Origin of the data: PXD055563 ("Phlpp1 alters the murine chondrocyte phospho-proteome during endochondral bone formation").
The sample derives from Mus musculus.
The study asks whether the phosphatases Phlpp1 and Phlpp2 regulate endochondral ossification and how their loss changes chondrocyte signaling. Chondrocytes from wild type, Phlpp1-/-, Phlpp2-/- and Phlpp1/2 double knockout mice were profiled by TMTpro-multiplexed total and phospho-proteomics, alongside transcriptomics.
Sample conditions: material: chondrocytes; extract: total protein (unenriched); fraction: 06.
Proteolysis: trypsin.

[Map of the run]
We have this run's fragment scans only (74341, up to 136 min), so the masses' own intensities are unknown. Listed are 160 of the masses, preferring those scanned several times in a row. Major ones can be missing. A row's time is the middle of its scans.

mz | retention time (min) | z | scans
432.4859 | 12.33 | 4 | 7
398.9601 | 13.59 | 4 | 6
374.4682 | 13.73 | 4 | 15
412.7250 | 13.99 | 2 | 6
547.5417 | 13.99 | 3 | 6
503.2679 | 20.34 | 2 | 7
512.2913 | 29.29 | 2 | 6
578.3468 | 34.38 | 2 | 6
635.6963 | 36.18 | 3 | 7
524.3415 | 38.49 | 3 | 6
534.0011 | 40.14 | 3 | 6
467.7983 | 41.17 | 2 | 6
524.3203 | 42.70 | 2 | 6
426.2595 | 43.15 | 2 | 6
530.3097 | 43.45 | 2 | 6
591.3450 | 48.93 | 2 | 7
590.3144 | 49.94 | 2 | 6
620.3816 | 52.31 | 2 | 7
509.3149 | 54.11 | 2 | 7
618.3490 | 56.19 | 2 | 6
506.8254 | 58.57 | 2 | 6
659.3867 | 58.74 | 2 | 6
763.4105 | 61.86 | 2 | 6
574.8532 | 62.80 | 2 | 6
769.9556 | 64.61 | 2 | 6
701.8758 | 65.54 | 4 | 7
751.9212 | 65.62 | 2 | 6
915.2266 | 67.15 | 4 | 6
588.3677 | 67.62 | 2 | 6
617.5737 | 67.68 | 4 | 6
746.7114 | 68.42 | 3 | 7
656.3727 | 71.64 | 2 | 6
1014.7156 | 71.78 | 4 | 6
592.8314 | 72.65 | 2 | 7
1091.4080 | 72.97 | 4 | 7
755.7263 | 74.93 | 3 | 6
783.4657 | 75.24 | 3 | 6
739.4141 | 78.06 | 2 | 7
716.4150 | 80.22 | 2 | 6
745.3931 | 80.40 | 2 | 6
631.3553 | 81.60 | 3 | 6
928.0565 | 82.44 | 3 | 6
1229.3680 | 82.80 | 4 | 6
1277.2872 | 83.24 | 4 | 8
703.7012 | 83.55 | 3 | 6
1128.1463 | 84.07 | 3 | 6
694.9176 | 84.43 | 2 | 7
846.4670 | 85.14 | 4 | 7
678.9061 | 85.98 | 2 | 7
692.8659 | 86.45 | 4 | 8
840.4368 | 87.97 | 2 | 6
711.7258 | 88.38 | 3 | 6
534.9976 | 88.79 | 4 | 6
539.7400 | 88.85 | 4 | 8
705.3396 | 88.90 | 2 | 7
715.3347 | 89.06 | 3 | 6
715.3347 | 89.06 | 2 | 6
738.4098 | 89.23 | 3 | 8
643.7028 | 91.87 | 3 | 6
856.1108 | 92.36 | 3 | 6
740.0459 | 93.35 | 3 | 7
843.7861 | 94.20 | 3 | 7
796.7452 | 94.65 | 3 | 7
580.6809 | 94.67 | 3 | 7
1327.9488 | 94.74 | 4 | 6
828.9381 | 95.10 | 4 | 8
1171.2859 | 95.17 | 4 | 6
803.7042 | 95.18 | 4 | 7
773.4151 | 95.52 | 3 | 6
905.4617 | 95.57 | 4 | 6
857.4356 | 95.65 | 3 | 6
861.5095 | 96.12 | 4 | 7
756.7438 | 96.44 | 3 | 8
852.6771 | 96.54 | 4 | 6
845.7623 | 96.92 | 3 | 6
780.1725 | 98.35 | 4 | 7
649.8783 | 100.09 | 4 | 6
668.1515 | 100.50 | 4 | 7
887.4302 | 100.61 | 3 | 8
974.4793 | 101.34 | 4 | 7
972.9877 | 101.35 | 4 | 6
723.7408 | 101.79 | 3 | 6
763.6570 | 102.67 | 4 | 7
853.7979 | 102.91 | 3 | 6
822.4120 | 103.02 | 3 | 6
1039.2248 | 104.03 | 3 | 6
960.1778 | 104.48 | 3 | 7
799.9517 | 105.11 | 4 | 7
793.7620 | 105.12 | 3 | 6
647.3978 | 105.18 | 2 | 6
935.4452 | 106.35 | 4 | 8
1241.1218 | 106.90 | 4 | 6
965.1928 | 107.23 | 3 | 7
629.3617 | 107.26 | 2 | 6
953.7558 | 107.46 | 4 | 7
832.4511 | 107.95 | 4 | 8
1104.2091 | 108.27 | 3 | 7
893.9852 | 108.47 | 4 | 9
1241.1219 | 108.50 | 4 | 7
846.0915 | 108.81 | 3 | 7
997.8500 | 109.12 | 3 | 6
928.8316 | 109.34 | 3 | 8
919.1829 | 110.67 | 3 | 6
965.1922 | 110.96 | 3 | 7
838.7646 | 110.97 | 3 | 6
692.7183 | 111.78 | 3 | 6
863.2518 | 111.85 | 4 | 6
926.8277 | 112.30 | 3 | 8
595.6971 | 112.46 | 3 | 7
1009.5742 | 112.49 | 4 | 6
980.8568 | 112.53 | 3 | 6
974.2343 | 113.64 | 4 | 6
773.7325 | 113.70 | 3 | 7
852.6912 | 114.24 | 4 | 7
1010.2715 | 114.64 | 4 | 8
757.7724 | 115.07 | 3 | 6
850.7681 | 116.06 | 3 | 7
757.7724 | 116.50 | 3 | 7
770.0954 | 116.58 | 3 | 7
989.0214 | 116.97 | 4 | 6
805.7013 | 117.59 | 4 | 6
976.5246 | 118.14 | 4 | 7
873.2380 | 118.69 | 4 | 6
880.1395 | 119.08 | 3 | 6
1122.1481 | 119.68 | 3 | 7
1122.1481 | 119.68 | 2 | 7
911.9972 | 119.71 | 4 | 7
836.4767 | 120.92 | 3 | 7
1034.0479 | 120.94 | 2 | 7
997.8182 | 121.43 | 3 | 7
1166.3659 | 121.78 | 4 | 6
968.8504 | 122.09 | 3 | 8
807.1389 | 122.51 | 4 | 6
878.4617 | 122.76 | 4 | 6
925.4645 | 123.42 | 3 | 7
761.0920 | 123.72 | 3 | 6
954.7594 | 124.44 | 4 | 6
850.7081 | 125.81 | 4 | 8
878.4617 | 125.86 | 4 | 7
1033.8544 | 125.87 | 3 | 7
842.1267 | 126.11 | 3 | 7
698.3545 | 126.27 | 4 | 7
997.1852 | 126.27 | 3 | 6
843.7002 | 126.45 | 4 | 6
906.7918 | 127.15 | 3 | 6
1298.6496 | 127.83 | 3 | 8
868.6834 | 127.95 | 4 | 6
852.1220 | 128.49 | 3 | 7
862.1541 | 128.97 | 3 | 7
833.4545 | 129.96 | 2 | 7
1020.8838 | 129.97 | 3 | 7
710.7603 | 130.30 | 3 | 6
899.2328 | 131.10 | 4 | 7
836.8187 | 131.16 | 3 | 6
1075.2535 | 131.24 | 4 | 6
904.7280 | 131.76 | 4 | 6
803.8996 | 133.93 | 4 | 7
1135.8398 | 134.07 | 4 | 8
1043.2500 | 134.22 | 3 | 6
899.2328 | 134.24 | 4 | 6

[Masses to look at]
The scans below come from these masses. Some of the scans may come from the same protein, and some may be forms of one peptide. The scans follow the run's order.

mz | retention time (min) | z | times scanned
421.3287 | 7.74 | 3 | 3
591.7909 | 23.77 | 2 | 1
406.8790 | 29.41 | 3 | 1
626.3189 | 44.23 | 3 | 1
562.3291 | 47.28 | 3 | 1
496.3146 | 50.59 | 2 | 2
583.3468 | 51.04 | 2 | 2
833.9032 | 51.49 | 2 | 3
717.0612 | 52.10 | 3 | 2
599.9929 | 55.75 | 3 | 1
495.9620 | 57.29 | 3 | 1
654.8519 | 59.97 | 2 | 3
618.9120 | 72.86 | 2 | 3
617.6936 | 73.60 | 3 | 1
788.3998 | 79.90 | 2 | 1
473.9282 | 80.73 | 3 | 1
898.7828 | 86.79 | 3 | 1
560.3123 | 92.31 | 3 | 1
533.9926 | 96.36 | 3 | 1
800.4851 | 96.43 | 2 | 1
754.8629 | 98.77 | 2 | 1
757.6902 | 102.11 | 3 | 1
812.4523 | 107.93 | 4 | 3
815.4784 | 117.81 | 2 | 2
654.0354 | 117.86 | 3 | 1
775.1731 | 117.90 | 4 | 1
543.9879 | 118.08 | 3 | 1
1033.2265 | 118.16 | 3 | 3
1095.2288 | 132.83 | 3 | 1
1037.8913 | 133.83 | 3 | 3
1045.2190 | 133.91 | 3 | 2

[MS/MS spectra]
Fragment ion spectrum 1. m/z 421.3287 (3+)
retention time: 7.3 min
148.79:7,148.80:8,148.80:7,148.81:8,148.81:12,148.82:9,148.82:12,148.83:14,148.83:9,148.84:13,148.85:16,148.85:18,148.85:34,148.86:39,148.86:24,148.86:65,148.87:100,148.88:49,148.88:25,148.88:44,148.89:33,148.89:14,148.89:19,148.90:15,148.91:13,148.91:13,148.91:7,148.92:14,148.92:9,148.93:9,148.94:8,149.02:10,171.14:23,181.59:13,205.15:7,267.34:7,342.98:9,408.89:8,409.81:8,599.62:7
Putative peptide: unidentified

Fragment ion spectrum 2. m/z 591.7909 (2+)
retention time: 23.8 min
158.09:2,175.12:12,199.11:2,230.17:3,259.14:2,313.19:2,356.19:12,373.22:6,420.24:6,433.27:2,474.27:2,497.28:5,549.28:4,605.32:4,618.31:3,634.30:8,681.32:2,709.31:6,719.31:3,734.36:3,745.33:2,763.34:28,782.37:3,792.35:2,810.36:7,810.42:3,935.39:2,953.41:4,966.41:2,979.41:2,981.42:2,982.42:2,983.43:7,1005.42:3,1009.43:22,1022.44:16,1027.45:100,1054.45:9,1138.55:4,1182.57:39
Putative peptide: (+304.21)-DEC(+57.02)TPTR
Assignment confidence: confident, 99%
Other candidates: none
Peak annotations:
175.12 y1
373.22 y3
474.27 y4
634.30 y5
763.34 y6
420.24 b1
549.28 b2
709.31 b3
810.36 b4
158.09 y1-17
259.14 y2-17
356.19 y3-17
745.33 y6-18
792.35 b4-18
681.32 a3
782.37 a4
1182.57 precursor

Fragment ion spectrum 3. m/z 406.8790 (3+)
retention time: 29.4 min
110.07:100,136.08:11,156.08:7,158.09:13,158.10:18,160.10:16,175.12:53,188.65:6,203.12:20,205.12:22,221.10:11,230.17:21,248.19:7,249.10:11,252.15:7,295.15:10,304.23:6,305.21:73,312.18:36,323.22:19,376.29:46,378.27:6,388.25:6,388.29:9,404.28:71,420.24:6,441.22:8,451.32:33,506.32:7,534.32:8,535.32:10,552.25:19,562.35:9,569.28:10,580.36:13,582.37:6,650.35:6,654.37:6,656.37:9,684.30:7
Putative peptide: (+304.21)-VMDQEHR
Assignment confidence: confident, 99%
Other candidates: none
Peak annotations:
175.12 y1
312.18 y2
441.22 y3
569.28 y4
684.30 y5
404.28 b1
535.32 b2
650.35 b3
158.09 y1-17
295.15 y2-17
552.25 y4-17
376.29 a1
110.07 imm H
305.21 whole tag

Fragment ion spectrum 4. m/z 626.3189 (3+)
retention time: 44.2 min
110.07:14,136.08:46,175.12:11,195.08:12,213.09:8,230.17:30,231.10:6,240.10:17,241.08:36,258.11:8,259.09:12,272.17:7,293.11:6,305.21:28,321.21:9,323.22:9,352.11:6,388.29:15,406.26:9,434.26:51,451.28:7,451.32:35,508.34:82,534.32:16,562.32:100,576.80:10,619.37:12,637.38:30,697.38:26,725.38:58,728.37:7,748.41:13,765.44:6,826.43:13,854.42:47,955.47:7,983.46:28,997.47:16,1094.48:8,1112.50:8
Putative peptide: (+304.21)-EQYEEEQEGK(+304.21)
Assignment confidence: confident, 99%
Other candidates: none
Peak annotations:
451.32 y1
508.34 y2
637.38 y3
765.44 y4
434.26 b1
562.32 b2
725.38 b3
854.42 b4
983.46 b5
1112.50 b6
619.37 y3-18
748.41 y4-17
406.26 a1
534.32 a2
697.38 a3
826.43 a4
955.47 a5
231.10 internal-EE-28
240.10 internal-EQ-18
241.08 internal-EE-18
258.11 internal-EQ
259.09 internal-EE
293.11 internal-YE
136.08 imm Y
305.21 whole tag

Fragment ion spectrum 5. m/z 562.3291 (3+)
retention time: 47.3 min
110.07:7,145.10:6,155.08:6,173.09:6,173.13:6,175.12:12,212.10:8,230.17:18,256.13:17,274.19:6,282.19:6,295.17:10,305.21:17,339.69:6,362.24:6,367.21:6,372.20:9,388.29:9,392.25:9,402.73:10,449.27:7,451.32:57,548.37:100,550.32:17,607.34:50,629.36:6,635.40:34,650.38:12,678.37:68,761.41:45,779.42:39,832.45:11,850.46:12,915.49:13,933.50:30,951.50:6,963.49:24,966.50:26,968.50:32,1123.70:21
Putative peptide: (+304.21)-SGTGATATVSPK(+304.21)
Assignment confidence: confident, 99%
Other candidates: none
Peak annotations:
451.32 y1
548.37 y2
635.40 y3
392.25 b1
449.27 b2
550.32 b3
607.34 b4
678.37 b5
779.42 b6
850.46 b7
951.50 b8
761.41 b6-18
832.45 b7-18
933.50 b8-18
650.38 a5
145.10 internal-AT-28
155.08 internal-AT-18
173.09 internal-AT
305.21 whole tag

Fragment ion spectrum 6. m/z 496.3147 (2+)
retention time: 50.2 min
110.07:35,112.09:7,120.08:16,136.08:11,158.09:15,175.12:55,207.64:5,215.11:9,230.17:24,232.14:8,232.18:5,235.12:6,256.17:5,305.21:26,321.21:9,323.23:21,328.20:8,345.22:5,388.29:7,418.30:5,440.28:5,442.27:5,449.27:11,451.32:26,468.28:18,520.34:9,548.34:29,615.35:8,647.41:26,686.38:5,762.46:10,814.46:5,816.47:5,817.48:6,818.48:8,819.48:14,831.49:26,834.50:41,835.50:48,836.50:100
Putative peptide: (+304.21)-SGVVLGR
Assignment confidence: confident, 99%
Other candidates: none
Peak annotations:
175.12 y1
232.14 y2
345.22 y3
449.27 b2
548.34 b3
647.41 b4
158.09 y1-17
215.11 y2-17
328.20 y3-17
520.34 a3
256.17 internal-GVV
112.09 imm R-17
305.21 whole tag

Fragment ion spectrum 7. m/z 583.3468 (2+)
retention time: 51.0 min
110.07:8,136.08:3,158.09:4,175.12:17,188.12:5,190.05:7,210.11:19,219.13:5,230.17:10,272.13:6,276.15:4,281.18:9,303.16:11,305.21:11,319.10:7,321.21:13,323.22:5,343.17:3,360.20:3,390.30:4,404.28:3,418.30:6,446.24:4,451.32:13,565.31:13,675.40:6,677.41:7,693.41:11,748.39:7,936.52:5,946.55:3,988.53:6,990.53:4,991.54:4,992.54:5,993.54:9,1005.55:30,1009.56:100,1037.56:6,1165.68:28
Putative peptide: (+304.21)-ISTSGQIR
Assignment confidence: tentative, 50%
Other candidates: none
Peak annotations:
175.12 y1
748.39 y7
418.30 b1
693.41 b4
158.09 y1-17
675.40 b4-18
390.30 a1
1165.68 precursor
305.21 whole tag

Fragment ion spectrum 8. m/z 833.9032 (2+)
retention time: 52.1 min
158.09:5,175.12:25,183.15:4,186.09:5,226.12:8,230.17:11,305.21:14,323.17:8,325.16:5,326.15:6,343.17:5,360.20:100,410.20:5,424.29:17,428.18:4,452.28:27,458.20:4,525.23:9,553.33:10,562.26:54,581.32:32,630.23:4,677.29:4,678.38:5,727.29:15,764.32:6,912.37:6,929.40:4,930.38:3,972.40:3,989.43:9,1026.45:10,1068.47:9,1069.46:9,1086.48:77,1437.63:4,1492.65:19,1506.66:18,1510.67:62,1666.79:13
Putative peptide: (+304.21)-FEPPQSDSDGQR
Assignment confidence: confident, 99%
Other candidates: none
Peak annotations:
175.12 y1
360.20 y3
562.26 y5
677.29 y6
764.32 y7
989.43 y9
1086.48 y10
452.28 b1
581.32 b2
678.38 b3
158.09 y1-17
343.17 y3-17
458.20 y4-17
972.40 y9-17
1068.47 y10-18
1069.46 y10-17
424.29 a1
553.33 a2
1666.79 precursor
186.09 internal-GQ
226.12 internal-PQ
323.17 internal-PPQ
410.20 internal-PPQS
428.18 internal-PQSD
525.23 internal-PPQSD
630.23 internal-PQSDSD
305.21 whole tag

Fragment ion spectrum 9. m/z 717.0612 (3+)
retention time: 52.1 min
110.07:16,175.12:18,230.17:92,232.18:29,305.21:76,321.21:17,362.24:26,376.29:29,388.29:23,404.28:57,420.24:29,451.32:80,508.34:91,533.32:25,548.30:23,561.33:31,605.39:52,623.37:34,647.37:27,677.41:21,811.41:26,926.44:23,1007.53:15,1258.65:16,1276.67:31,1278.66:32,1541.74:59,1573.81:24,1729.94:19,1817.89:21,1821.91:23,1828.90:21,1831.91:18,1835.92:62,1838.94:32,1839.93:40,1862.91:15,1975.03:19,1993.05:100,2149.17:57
Putative peptide: (+304.21)-DQVLRPEPEQSDK(+304.21)
Assignment confidence: fairly confident, 90%
Other candidates: none
Peak annotations:
451.32 y1
1007.53 y6
1729.94 y12
420.24 b1
548.30 b2
647.37 b3
2149.17 precursor
305.21 whole tag

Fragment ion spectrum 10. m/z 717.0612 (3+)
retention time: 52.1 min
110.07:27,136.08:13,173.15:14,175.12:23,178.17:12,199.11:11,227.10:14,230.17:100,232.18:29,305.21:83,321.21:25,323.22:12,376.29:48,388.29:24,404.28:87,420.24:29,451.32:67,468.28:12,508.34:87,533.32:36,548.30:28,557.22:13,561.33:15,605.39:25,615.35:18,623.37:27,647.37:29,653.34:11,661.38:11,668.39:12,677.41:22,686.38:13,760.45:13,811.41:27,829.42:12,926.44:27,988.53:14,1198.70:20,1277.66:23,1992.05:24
Same precursor as scan 9 and at about the same time. Shared peaks include scan 9's b1, b2, b3 and y1.
Putative peptide: (+304.21)-DQVLRPEPEQSDK(+304.21)
Assignment confidence: fairly confident, 90%
Other candidates: none
Peak annotations:
451.32 y1
420.24 b1
548.30 b2
647.37 b3
760.45 b4
305.21 whole tag

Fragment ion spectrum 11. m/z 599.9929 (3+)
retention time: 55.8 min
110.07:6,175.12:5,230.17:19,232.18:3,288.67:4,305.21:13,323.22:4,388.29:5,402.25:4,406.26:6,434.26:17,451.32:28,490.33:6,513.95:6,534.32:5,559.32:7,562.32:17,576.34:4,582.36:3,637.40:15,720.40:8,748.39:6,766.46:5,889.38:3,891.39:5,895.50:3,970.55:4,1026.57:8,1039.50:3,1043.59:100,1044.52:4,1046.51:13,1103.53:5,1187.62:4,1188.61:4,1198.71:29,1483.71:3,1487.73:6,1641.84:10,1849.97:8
Putative peptide: (+304.21)-RDPEEDGLMK(+304.21)
Assignment confidence: confident, 99%
Other candidates: none
Peak annotations:
451.32 y1
582.36 y2
576.34 b2
288.67 b2^2
1046.51 b6
1103.53 b7
559.32 b2-17
305.21 whole tag

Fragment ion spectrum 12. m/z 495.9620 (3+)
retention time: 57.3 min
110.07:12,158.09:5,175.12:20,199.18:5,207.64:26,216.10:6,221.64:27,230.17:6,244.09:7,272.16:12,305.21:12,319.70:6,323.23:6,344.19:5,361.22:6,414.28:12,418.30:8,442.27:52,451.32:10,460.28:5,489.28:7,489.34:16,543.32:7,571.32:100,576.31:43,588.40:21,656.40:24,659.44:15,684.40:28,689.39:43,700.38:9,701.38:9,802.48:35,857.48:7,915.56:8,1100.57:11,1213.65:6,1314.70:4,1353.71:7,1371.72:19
Putative peptide: (+304.21)-HEILLSQSVR
Assignment confidence: confident, 99%
Other candidates: none
Peak annotations:
175.12 y1
361.22 y3
489.28 y4
576.31 y5
689.39 y6
802.48 y7
915.56 y8
442.27 b1
221.64 b1^2
571.32 b2
684.40 b3
158.09 y1-17
344.19 y3-17
414.28 a1
543.32 a2
656.40 a3
216.10 internal-SQ
110.07 imm H
305.21 whole tag

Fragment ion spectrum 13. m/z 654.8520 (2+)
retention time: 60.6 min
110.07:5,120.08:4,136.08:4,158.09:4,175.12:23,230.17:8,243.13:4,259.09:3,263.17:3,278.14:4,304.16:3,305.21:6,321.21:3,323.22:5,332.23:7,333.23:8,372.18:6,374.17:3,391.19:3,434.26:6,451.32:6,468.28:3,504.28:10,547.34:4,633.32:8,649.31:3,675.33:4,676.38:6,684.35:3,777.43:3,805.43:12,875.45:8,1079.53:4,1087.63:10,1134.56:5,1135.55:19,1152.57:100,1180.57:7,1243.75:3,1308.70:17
Putative peptide: (+304.21)-ELEEISER
Assignment confidence: tentative, 50%
Other candidates: (+304.21)-ELEELSER, tentative, 50%
Leucine and isoleucine cannot be told apart here.
Peak annotations under the best match:
175.12 y1
304.16 y2
391.19 y3
504.28 y4
633.32 y5
875.45 y7
434.26 b1
547.34 b2
676.38 b3
805.43 b4
158.09 y1-17
374.17 y3-17
777.43 a4
1308.70 precursor
372.18 internal-LEE
305.21 whole tag

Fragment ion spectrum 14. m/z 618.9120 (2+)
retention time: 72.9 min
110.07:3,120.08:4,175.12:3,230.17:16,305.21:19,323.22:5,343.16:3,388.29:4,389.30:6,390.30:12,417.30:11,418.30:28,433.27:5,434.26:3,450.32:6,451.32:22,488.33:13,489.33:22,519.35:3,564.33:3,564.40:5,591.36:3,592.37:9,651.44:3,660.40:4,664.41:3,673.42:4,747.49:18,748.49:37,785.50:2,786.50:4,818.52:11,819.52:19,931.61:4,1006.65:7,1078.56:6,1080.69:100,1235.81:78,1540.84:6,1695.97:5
Putative peptide: (+304.21)-LARLRFR as its M+1 isotope
Assignment confidence: tentative, 40%
Other candidates: none
Peak annotations:
175.12 y1
591.36 y4
747.49 y5
818.52 y6
418.30 b1
489.33 b2
390.30 a1
120.08 imm F
305.21 whole tag
592.37 y4 M+1
748.49 y5 M+1
819.52 y6 M+1

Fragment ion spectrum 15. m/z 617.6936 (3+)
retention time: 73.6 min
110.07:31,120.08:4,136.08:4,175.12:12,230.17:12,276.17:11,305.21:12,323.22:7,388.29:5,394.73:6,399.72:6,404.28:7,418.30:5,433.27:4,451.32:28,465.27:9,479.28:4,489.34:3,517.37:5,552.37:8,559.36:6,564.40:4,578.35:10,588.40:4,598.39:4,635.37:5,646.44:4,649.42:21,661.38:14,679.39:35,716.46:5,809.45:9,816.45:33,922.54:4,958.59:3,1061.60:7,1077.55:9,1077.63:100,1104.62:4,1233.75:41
Putative peptide: (+304.21)-SSVTHLLC(+57.02)PTK(+304.21)
Assignment confidence: confident, 99%
Other candidates: none
Peak annotations:
451.32 y1
552.37 y2
649.42 y3
809.45 y4
922.54 y5
479.28 b2
578.35 b3
679.39 b4
816.45 b5
465.27 b6^2
661.38 b4-18
399.72 b5-18^2
110.07 imm H
305.21 whole tag

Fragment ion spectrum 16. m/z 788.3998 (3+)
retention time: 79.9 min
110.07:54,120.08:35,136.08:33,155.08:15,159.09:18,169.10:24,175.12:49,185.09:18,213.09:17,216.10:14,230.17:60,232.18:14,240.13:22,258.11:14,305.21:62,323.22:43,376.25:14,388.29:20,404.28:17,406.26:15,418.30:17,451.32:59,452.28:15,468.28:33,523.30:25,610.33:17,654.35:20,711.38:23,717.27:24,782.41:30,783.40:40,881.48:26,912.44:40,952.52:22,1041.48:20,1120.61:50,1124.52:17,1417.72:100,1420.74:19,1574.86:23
Putative peptide: (+304.21)-YWEEETTPAAVATSPGPPR
Assignment confidence: confident, 99%
Other candidates: none
Peak annotations:
175.12 y1
523.30 y5
610.33 y6
711.38 y7
782.41 y8
881.48 y9
952.52 y10
1120.61 y12
468.28 b1
654.35 b2
783.40 b3
912.44 b4
1041.48 b5
1124.52 b6-18
240.13 internal-PAA
136.08 imm Y
159.09 imm W
305.21 whole tag

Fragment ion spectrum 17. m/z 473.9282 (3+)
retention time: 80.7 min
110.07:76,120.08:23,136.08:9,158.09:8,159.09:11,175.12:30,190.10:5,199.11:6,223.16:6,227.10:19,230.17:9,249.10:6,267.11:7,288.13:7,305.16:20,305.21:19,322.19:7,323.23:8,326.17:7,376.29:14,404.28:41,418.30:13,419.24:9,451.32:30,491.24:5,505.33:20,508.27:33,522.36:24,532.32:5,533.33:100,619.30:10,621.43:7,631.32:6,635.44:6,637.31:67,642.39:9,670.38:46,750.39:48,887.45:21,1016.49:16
Putative peptide: (+304.21)-VEHIEWFR
Assignment confidence: confident, 99%
Other candidates: none
Peak annotations:
175.12 y1
322.19 y2
508.27 y3
637.31 y4
750.39 y5
887.45 y6
1016.49 y7
404.28 b1
533.33 b2
670.38 b3
158.09 y1-17
305.16 y2-17
491.24 y3-17
619.30 y4-18
376.29 a1
505.33 a2
642.39 a3
249.10 internal-EH-18
267.11 internal-EH
110.07 imm H
120.08 imm F
159.09 imm W
305.21 whole tag

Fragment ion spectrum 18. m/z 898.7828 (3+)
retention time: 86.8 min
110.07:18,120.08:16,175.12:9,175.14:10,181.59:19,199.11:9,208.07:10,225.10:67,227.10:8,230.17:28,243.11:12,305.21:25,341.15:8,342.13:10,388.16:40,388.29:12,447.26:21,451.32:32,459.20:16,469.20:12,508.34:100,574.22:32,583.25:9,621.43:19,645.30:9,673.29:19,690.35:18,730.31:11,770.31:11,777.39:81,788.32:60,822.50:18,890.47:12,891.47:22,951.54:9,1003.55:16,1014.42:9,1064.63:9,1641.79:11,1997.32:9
Putative peptide: SHYADVDPENQNFLLESNLGK(+304.21)
Assignment confidence: confident, 99%
Other candidates: none
Peak annotations:
451.32 y1
508.34 y2
621.43 y3
822.50 y5
951.54 y6
1064.63 y7
225.10 b2
388.16 b3
459.20 b4
574.22 b5
673.29 b6
788.32 b7
1014.42 b9
770.31 b7-18
645.30 a6
199.11 internal-PE-28
227.10 internal-PE
243.11 internal-NQ
341.15 internal-PEN
342.13 internal-DPE
469.20 internal-PENQ
583.25 internal-PENQN
730.31 internal-PENQNF
110.07 imm H
120.08 imm F
305.21 whole tag

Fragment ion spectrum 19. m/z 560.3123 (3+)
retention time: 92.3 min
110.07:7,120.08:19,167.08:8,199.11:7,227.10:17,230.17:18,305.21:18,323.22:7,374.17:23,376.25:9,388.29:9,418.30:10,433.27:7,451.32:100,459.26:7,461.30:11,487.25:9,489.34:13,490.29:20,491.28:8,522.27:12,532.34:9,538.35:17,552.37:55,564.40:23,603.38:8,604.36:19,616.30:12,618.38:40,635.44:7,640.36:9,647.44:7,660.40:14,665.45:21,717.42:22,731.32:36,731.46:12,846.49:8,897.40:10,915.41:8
Putative peptide: PEFLEDPSVLTK(+304.21)
Assignment confidence: confident, 99%
Other candidates: none
Peak annotations:
451.32 y1
552.37 y2
665.45 y3
227.10 b2
374.17 b3
487.25 b4
616.30 b5
731.32 b6
915.41 b8
647.44 y3-18
897.40 b8-18
199.11 a2
459.26 a4
120.08 imm F
305.21 whole tag

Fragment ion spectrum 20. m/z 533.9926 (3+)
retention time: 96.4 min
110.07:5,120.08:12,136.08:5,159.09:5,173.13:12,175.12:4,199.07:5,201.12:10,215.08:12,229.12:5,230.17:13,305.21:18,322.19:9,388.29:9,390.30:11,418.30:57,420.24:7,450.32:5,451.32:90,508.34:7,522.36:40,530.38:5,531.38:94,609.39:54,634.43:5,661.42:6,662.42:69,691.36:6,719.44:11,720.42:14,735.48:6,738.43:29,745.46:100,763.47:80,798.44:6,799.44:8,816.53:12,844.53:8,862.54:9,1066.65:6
Putative peptide: (+304.21)-LLMTVESAK(+304.21)
Assignment confidence: confident, 99%
Other candidates: none
Peak annotations:
451.32 y1
522.36 y2
609.39 y3
738.43 y4
418.30 b1
531.38 b2
662.42 b3
763.47 b4
862.54 b5
720.42 y4-18
745.46 b4-18
844.53 b5-18
390.30 a1
634.43 a3
735.48 a4
173.13 internal-TV-28
201.12 internal-TV
229.12 internal-VE
305.21 whole tag

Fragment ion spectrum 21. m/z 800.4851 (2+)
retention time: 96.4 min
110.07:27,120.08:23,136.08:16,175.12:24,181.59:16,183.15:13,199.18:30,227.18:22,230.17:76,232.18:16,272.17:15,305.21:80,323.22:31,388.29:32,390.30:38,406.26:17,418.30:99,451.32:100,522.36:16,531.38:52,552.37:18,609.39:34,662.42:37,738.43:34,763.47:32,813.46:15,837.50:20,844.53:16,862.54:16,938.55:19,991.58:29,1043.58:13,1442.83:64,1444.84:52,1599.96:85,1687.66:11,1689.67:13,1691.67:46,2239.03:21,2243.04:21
Same neutral mass as scan 20, in a different charge state and at about the same time. Recurring here: that scan's b2, b3, b4, b5, y1, y2, y3 and y4.
Putative peptide: (+304.21)-LLMTVESAK(+304.21)
Assignment confidence: confident, 99%
Other candidates: none
Peak annotations:
451.32 y1
522.36 y2
609.39 y3
738.43 y4
837.50 y5
938.55 y6
418.30 b1
531.38 b2
662.42 b3
763.47 b4
862.54 b5
991.58 b6
844.53 b5-18
390.30 a1
1599.96 precursor
305.21 whole tag

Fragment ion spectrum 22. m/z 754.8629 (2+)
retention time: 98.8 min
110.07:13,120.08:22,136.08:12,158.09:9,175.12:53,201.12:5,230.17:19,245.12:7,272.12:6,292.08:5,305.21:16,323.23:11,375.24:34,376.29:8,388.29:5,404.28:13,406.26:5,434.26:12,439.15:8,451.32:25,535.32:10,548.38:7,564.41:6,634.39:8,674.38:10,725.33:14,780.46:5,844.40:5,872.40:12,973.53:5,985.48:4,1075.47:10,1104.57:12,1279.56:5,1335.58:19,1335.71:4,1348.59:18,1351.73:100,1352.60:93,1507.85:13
Putative peptide: (+304.21)-EMC(+57.02)FLFSDR
Assignment confidence: confident, 99%
Other candidates: none
Peak annotations:
175.12 y1
1075.47 y8
434.26 b1
725.33 b3
872.40 b4
985.48 b5
158.09 y1-17
406.26 a1
844.40 a4
439.15 internal-MC(+57.02)F
120.08 imm F
305.21 whole tag
Likely interfering peptide: (+304.21)-VMVAEALDISR [z=2] - y3 375.24, b2 535.32, b3 634.39, y6 674.38, y9 973.53, y10 1104.57

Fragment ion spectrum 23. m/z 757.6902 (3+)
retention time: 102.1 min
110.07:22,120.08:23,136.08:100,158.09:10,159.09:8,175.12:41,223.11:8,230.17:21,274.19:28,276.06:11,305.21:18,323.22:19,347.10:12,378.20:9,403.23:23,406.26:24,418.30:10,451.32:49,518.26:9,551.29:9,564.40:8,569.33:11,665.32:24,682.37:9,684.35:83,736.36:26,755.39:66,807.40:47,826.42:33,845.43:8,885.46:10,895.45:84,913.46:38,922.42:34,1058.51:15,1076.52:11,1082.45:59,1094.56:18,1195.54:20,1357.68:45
Putative peptide: (+304.21)-TYDAASYLC(+57.02)DAAFDEVR
Assignment confidence: confident, 99%
Other candidates: none
Peak annotations:
175.12 y1
274.19 y2
403.23 y3
518.26 y4
665.32 y5
736.36 y6
807.40 y7
922.42 y8
1082.45 y9
1195.54 y10
406.26 b1
569.33 b2
684.35 b3
755.39 b4
826.42 b5
913.46 b6
1076.52 b7
158.09 y1-17
895.45 b6-18
1058.51 b7-18
885.46 a6
276.06 internal-C(+57.02)D
347.10 internal-C(+57.02)DA
120.08 imm F
136.08 imm Y
305.21 whole tag

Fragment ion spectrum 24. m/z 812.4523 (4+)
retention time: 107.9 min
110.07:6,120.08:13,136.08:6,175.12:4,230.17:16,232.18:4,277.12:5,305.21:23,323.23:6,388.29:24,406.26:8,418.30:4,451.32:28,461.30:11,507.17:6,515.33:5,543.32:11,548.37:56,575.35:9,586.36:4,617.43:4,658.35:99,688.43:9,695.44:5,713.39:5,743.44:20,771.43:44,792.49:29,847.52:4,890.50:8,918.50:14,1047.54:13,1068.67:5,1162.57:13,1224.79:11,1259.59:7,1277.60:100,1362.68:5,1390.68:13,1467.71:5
Putative peptide: (+304.21)-THDIFEDDIFATEAIK(+304.21)PFPK(+304.21)
Assignment confidence: confident, 99%
Other candidates: none
Peak annotations:
451.32 y1
548.37 y2
695.44 y3
792.49 y4
1224.79 y5
406.26 b1
543.32 b2
658.35 b3
771.43 b4
918.50 b5
1047.54 b6
1162.57 b7
1277.60 b8
1390.68 b9
1259.59 b8-18
515.33 a2
743.44 a4
890.50 a5
1362.68 a9
277.12 internal-FE
507.17 internal-FEDD
617.43 internal-AIK(+304.21)
110.07 imm H
120.08 imm F
305.21 whole tag

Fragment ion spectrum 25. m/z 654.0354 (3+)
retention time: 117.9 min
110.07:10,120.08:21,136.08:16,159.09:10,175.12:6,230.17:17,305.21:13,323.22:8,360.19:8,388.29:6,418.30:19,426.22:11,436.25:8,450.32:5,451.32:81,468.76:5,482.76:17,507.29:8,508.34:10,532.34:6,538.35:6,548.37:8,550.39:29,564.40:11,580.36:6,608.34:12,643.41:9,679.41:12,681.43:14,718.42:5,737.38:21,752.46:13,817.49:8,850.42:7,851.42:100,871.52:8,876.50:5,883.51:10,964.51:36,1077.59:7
Putative peptide: (+304.21)-MATENIIMAMVK(+304.21)
Assignment confidence: confident, 99%
Other candidates: none
Peak annotations:
451.32 y1
550.39 y2
681.43 y3
752.46 y4
883.51 y5
436.25 b1
507.29 b2
608.34 b3
737.38 b4
851.42 b5
964.51 b6
1077.59 b7
305.21 whole tag

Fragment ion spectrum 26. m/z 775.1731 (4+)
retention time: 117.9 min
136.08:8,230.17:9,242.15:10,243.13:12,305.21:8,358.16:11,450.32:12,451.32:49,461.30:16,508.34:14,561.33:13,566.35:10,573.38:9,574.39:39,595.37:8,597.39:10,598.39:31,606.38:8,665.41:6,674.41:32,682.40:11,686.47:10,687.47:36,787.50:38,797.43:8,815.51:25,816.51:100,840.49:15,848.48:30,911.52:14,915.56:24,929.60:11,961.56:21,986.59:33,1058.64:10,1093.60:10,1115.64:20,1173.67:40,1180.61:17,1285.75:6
Putative peptide: (+304.21)-AGQILQAELLAVYGADPGTQDSSGK(+304.21)
Assignment confidence: confident, 99%
Other candidates: none
Peak annotations:
451.32 y1
508.34 y2
595.37 y3
682.40 y4
797.43 y5
1180.61 y9
561.33 b3
674.41 b4
787.50 b5
915.56 b6
986.59 b7
1115.64 b8
136.08 imm Y
305.21 whole tag
Likely interfering peptide: (+304.21)-GVLLEIEDLQANQFK(+304.21) [z=3] - b2 461.30, b3 574.39, y2 598.39, b4 687.47, b5 816.51, y4 840.49, y5 911.52, b6 929.60, b7 1058.64, b8 1173.67

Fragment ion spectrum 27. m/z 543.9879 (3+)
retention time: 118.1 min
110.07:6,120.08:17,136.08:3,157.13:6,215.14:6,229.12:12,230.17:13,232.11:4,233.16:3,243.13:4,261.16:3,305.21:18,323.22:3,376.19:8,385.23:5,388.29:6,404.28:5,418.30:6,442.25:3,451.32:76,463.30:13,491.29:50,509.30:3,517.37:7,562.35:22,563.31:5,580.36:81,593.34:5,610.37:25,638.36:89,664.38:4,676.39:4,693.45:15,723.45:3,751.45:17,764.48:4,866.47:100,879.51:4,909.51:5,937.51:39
Putative peptide: (+304.21)-WFLDALEK(+304.21)
Assignment confidence: confident, 99%
Other candidates: none
Peak annotations:
451.32 y1
580.36 y2
693.45 y3
764.48 y4
879.51 y5
491.29 b1
638.36 b2
751.45 b3
866.47 b4
937.51 b5
562.35 y2-18
463.30 a1
610.37 a2
723.45 a3
909.51 a5
215.14 internal-LE-28
229.12 internal-LD
233.16 internal-FL-28
243.13 internal-LE
261.16 internal-FL
376.19 internal-FLD
120.08 imm F
305.21 whole tag

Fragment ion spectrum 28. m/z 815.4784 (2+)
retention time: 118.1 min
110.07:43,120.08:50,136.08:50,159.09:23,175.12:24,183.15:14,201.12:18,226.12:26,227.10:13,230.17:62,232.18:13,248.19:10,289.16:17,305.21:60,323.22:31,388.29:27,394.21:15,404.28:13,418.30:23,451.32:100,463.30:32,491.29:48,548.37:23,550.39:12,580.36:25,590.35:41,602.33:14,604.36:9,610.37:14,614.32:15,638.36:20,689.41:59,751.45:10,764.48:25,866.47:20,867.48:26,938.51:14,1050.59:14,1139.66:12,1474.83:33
The same neutral mass as scan 27, at another charge and at about the same time. Recurring here: scan 27's b1, b2, b3, b4, y1, y2 and y4.
Putative peptide: (+304.21)-WFLDALEK(+304.21)
Assignment confidence: confident, 99%
Other candidates: none
Peak annotations:
451.32 y1
580.36 y2
764.48 y4
1139.66 y7
491.29 b1
638.36 b2
751.45 b3
866.47 b4
1050.59 b6
463.30 a1
610.37 a2
120.08 imm F
159.09 imm W
305.21 whole tag

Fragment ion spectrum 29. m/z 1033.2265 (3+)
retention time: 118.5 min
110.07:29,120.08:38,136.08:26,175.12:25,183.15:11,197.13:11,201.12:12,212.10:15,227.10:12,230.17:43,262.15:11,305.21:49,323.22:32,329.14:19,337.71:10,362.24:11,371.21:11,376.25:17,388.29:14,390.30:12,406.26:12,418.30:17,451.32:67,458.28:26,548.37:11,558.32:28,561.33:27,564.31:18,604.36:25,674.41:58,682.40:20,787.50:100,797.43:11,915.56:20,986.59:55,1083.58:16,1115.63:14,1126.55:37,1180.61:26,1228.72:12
The same neutral mass as scan 26, in a different charge state. Shared peaks include scan 26's b5, b6, b7, b8, y1, y4, y5 and y9.
Putative peptide: (+304.21)-AGQILQAELLAVYGADPGTQDSSGK(+304.21)
Assignment confidence: confident, 99%
Other candidates: none
Peak annotations:
451.32 y1
682.40 y4
797.43 y5
1180.61 y9
376.25 b1
561.33 b3
674.41 b4
787.50 b5
915.56 b6
986.59 b7
1115.63 b8
1228.72 b9
329.14 internal-QAE
136.08 imm Y
305.21 whole tag

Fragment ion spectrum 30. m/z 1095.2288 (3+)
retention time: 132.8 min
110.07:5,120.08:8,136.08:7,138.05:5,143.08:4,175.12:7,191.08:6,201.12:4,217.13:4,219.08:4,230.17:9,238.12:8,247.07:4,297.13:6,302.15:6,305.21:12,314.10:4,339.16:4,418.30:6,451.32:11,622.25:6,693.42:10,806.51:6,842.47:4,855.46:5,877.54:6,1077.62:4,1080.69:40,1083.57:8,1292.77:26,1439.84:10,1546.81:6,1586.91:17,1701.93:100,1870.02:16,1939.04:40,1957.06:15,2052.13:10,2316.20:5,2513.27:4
Putative peptide: (+304.21)-TELK(+304.21)PDFFDPASIMDESVLGVSMF
Assignment confidence: fairly confident, 90%
Other candidates: none
Peak annotations:
1080.69 b4
1292.77 b6
1439.84 b7
1586.91 b8
1701.93 b9
1870.02 b11
1957.06 b12
2316.20 b15
842.47 b9-18^2
1939.04 b12-18
2052.13 b13-18
191.08 internal-SM-28
201.12 internal-SI
219.08 internal-SM
247.07 internal-MD
622.25 internal-PDFFD
120.08 imm F
305.21 whole tag

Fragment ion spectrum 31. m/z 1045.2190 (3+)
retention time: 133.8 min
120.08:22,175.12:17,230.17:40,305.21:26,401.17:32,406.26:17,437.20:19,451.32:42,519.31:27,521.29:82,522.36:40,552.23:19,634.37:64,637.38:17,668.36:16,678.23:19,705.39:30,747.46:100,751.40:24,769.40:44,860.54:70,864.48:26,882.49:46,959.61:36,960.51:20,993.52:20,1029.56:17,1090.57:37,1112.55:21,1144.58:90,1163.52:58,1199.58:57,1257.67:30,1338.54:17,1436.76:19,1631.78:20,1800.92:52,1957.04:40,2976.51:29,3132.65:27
Putative peptide: (+304.21)-TDLLIVLSDVEGLFDSPPGSDDAK(+304.21) and a sodium ion in place of a proton (+21.982 Da), position not fixed by the fragments
Assignment confidence: fairly confident, 90%
Other candidates: none
Peak annotations:
451.32 y1
522.36 y2
637.38 y3
993.52 y7
1090.57 y8
1631.78 y13
406.26 b1
521.29 b2
634.37 b3
747.46 b4
860.54 b5
959.61 b6
1957.04 b15
401.17 internal-DVEG
120.08 imm F
305.21 whole tag

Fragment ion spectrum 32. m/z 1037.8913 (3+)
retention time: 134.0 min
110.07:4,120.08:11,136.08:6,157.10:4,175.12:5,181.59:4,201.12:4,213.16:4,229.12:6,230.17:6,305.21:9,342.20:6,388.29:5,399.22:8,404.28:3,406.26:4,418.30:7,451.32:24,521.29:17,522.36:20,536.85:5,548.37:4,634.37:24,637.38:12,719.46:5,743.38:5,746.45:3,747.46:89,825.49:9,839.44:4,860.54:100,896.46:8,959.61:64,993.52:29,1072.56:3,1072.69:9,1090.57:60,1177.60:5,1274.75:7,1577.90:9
Compared with scan 31, this peptide measures about 21.98 Da lighter. The peaks in common include scan 31's b4, b5, b6, y1, y2, y3, y7 and y8.
Putative peptide: (+304.21)-TDLLIVLSDVEGLFDSPPGSDDAK(+304.21)
Assignment confidence: confident, 99%
Other candidates: none
Peak annotations:
451.32 y1
522.36 y2
637.38 y3
839.44 y5
896.46 y6
993.52 y7
1090.57 y8
1177.60 y9
406.26 b1
521.29 b2
634.37 b3
747.46 b4
860.54 b5
959.61 b6
1072.69 b7
1274.75 b9
1072.56 y8-18
719.46 a4
201.12 internal-LS
213.16 internal-IV
229.12 internal-DL
342.20 internal-DLL
399.22 internal-VEGL
120.08 imm F
305.21 whole tag

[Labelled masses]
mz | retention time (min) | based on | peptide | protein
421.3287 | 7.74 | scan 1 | unknown | -
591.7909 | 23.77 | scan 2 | (+304.21)-DEC(+57.02)TPTR | U2surp
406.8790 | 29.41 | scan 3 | (+304.21)-VMDQEHR | Wdr46
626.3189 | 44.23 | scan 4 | (+304.21)-EQYEEEQEGK(+304.21) | Myh8 (or a close relative)
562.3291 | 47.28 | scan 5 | (+304.21)-SGTGATATVSPK(+304.21) | Setd3
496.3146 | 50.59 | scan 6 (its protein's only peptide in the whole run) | (+304.21)-SGVVLGR | Sdr39u1 (rests on one peptide)
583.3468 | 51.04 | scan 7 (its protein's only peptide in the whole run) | (+304.21)-ISTSGQIR (uncertain) | Pxn, if the peptide is right (rests on one peptide)
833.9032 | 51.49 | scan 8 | (+304.21)-FEPPQSDSDGQR | U2surp
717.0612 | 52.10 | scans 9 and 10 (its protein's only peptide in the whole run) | (+304.21)-DQVLRPEPEQSDK(+304.21) | Crybg1 (rests on one peptide)
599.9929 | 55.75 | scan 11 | (+304.21)-RDPEEDGLMK(+304.21) | Stag2
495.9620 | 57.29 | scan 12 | (+304.21)-HEILLSQSVR | Aldh18a1
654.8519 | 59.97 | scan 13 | (+304.21)-ELEEISER (I or L uncertain) | Myh8 (or a close relative)
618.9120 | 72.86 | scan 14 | (+304.21)-LARLRFR as its M+1 isotope (only a guess) | -
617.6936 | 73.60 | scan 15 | (+304.21)-SSVTHLLC(+57.02)PTK(+304.21) | Slc38a2
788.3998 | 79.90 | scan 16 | (+304.21)-YWEEETTPAAVATSPGPPR | Wdr46
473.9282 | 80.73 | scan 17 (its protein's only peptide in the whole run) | (+304.21)-VEHIEWFR | Mrps31 (rests on one peptide)
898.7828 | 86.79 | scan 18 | SHYADVDPENQNFLLESNLGK(+304.21) | Slc38a2
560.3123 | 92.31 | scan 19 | PEFLEDPSVLTK(+304.21) | Tmpo
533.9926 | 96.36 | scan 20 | (+304.21)-LLMTVESAK(+304.21) | Setd3
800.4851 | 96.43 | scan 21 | (+304.21)-LLMTVESAK(+304.21) | Setd3
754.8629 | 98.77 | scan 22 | (+304.21)-EMC(+57.02)FLFSDR | Adsl
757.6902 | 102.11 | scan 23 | (+304.21)-TYDAASYLC(+57.02)DAAFDEVR | Tmpo
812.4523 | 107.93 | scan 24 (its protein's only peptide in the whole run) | (+304.21)-THDIFEDDIFATEAIK(+304.21)PFPK(+304.21) | Washc2 (rests on one peptide)
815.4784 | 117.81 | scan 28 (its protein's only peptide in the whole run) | (+304.21)-WFLDALEK(+304.21) | Cdc16 (rests on one peptide)
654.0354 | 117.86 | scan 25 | (+304.21)-MATENIIMAMVK(+304.21) | Adsl
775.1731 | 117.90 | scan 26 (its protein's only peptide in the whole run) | (+304.21)-AGQILQAELLAVYGADPGTQDSSGK(+304.21) | Git2 (rests on one peptide)
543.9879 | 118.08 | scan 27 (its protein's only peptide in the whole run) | (+304.21)-WFLDALEK(+304.21) | Cdc16 (rests on one peptide)
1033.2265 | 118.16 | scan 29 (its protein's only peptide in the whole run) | (+304.21)-AGQILQAELLAVYGADPGTQDSSGK(+304.21) | Git2 (rests on one peptide)
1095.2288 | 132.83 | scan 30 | (+304.21)-TELK(+304.21)PDFFDPASIMDESVLGVSMF | Stag2
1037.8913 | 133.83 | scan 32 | (+304.21)-TDLLIVLSDVEGLFDSPPGSDDAK(+304.21) | Aldh18a1
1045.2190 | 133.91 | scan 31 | (+304.21)-TDLLIVLSDVEGLFDSPPGSDDAK(+304.21) with a sodium ion in place of a proton (+21.982 Da); the site is not settled | Aldh18a1

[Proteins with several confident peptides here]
- Scans 2 and 8: 2 peptides of U2 snRNP-associated SURP motif-containing protein (U2surp, Q6NV83). These scans cover residues 231-242 and 916-922 of its 1029 residues.
- Scans 3 and 16: 2 peptides of WD repeat-containing protein 46 (Wdr46, Q9Z0H1). These scans cover residues 28-46 and 571-577 of its 622 residues.
- Scans 4 and 13: 2 peptides of Myosin-8 (Myh8, P13542). These scans cover residues 1145-1152 and 1348-1357 of its 1937 residues. Each could also come from a close relative.
- Scans 5, 20 and 21: 2 peptides of Actin-histidine N-methyltransferase (Setd3, Q91WC0). These scans cover residues 12-23 and 127-135 of its 594 residues.
- Scans 11 and 30: 2 peptides of Cohesin subunit SA-2 (Stag2, O35638). These scans cover residues 440-449 and 1208-1231 of its 1231 residues.
- Scans 12, 31 and 32: 2 peptides of Delta-1-pyrroline-5-carboxylate synthase (Aldh18a1, Q9Z110). These scans cover residues 129-138 and 259-282 of its 795 residues.
- Scans 15 and 18: 2 peptides of Sodium-coupled neutral amino acid symporter 2 (Slc38a2, Q8CFE6). These scans cover residues 39-59 and 393-403 of its 504 residues.
- Scans 19 and 23: 2 peptides of Lamina-associated polypeptide 2, isoforms alpha/zeta (Tmpo, Q61033). These scans cover residues 2-13 and 620-636 of its 693 residues.
- Scans 22 and 25: 2 peptides of Adenylosuccinate lyase (Adsl, P54822). These scans cover residues 25-33 and 380-391 of its 484 residues.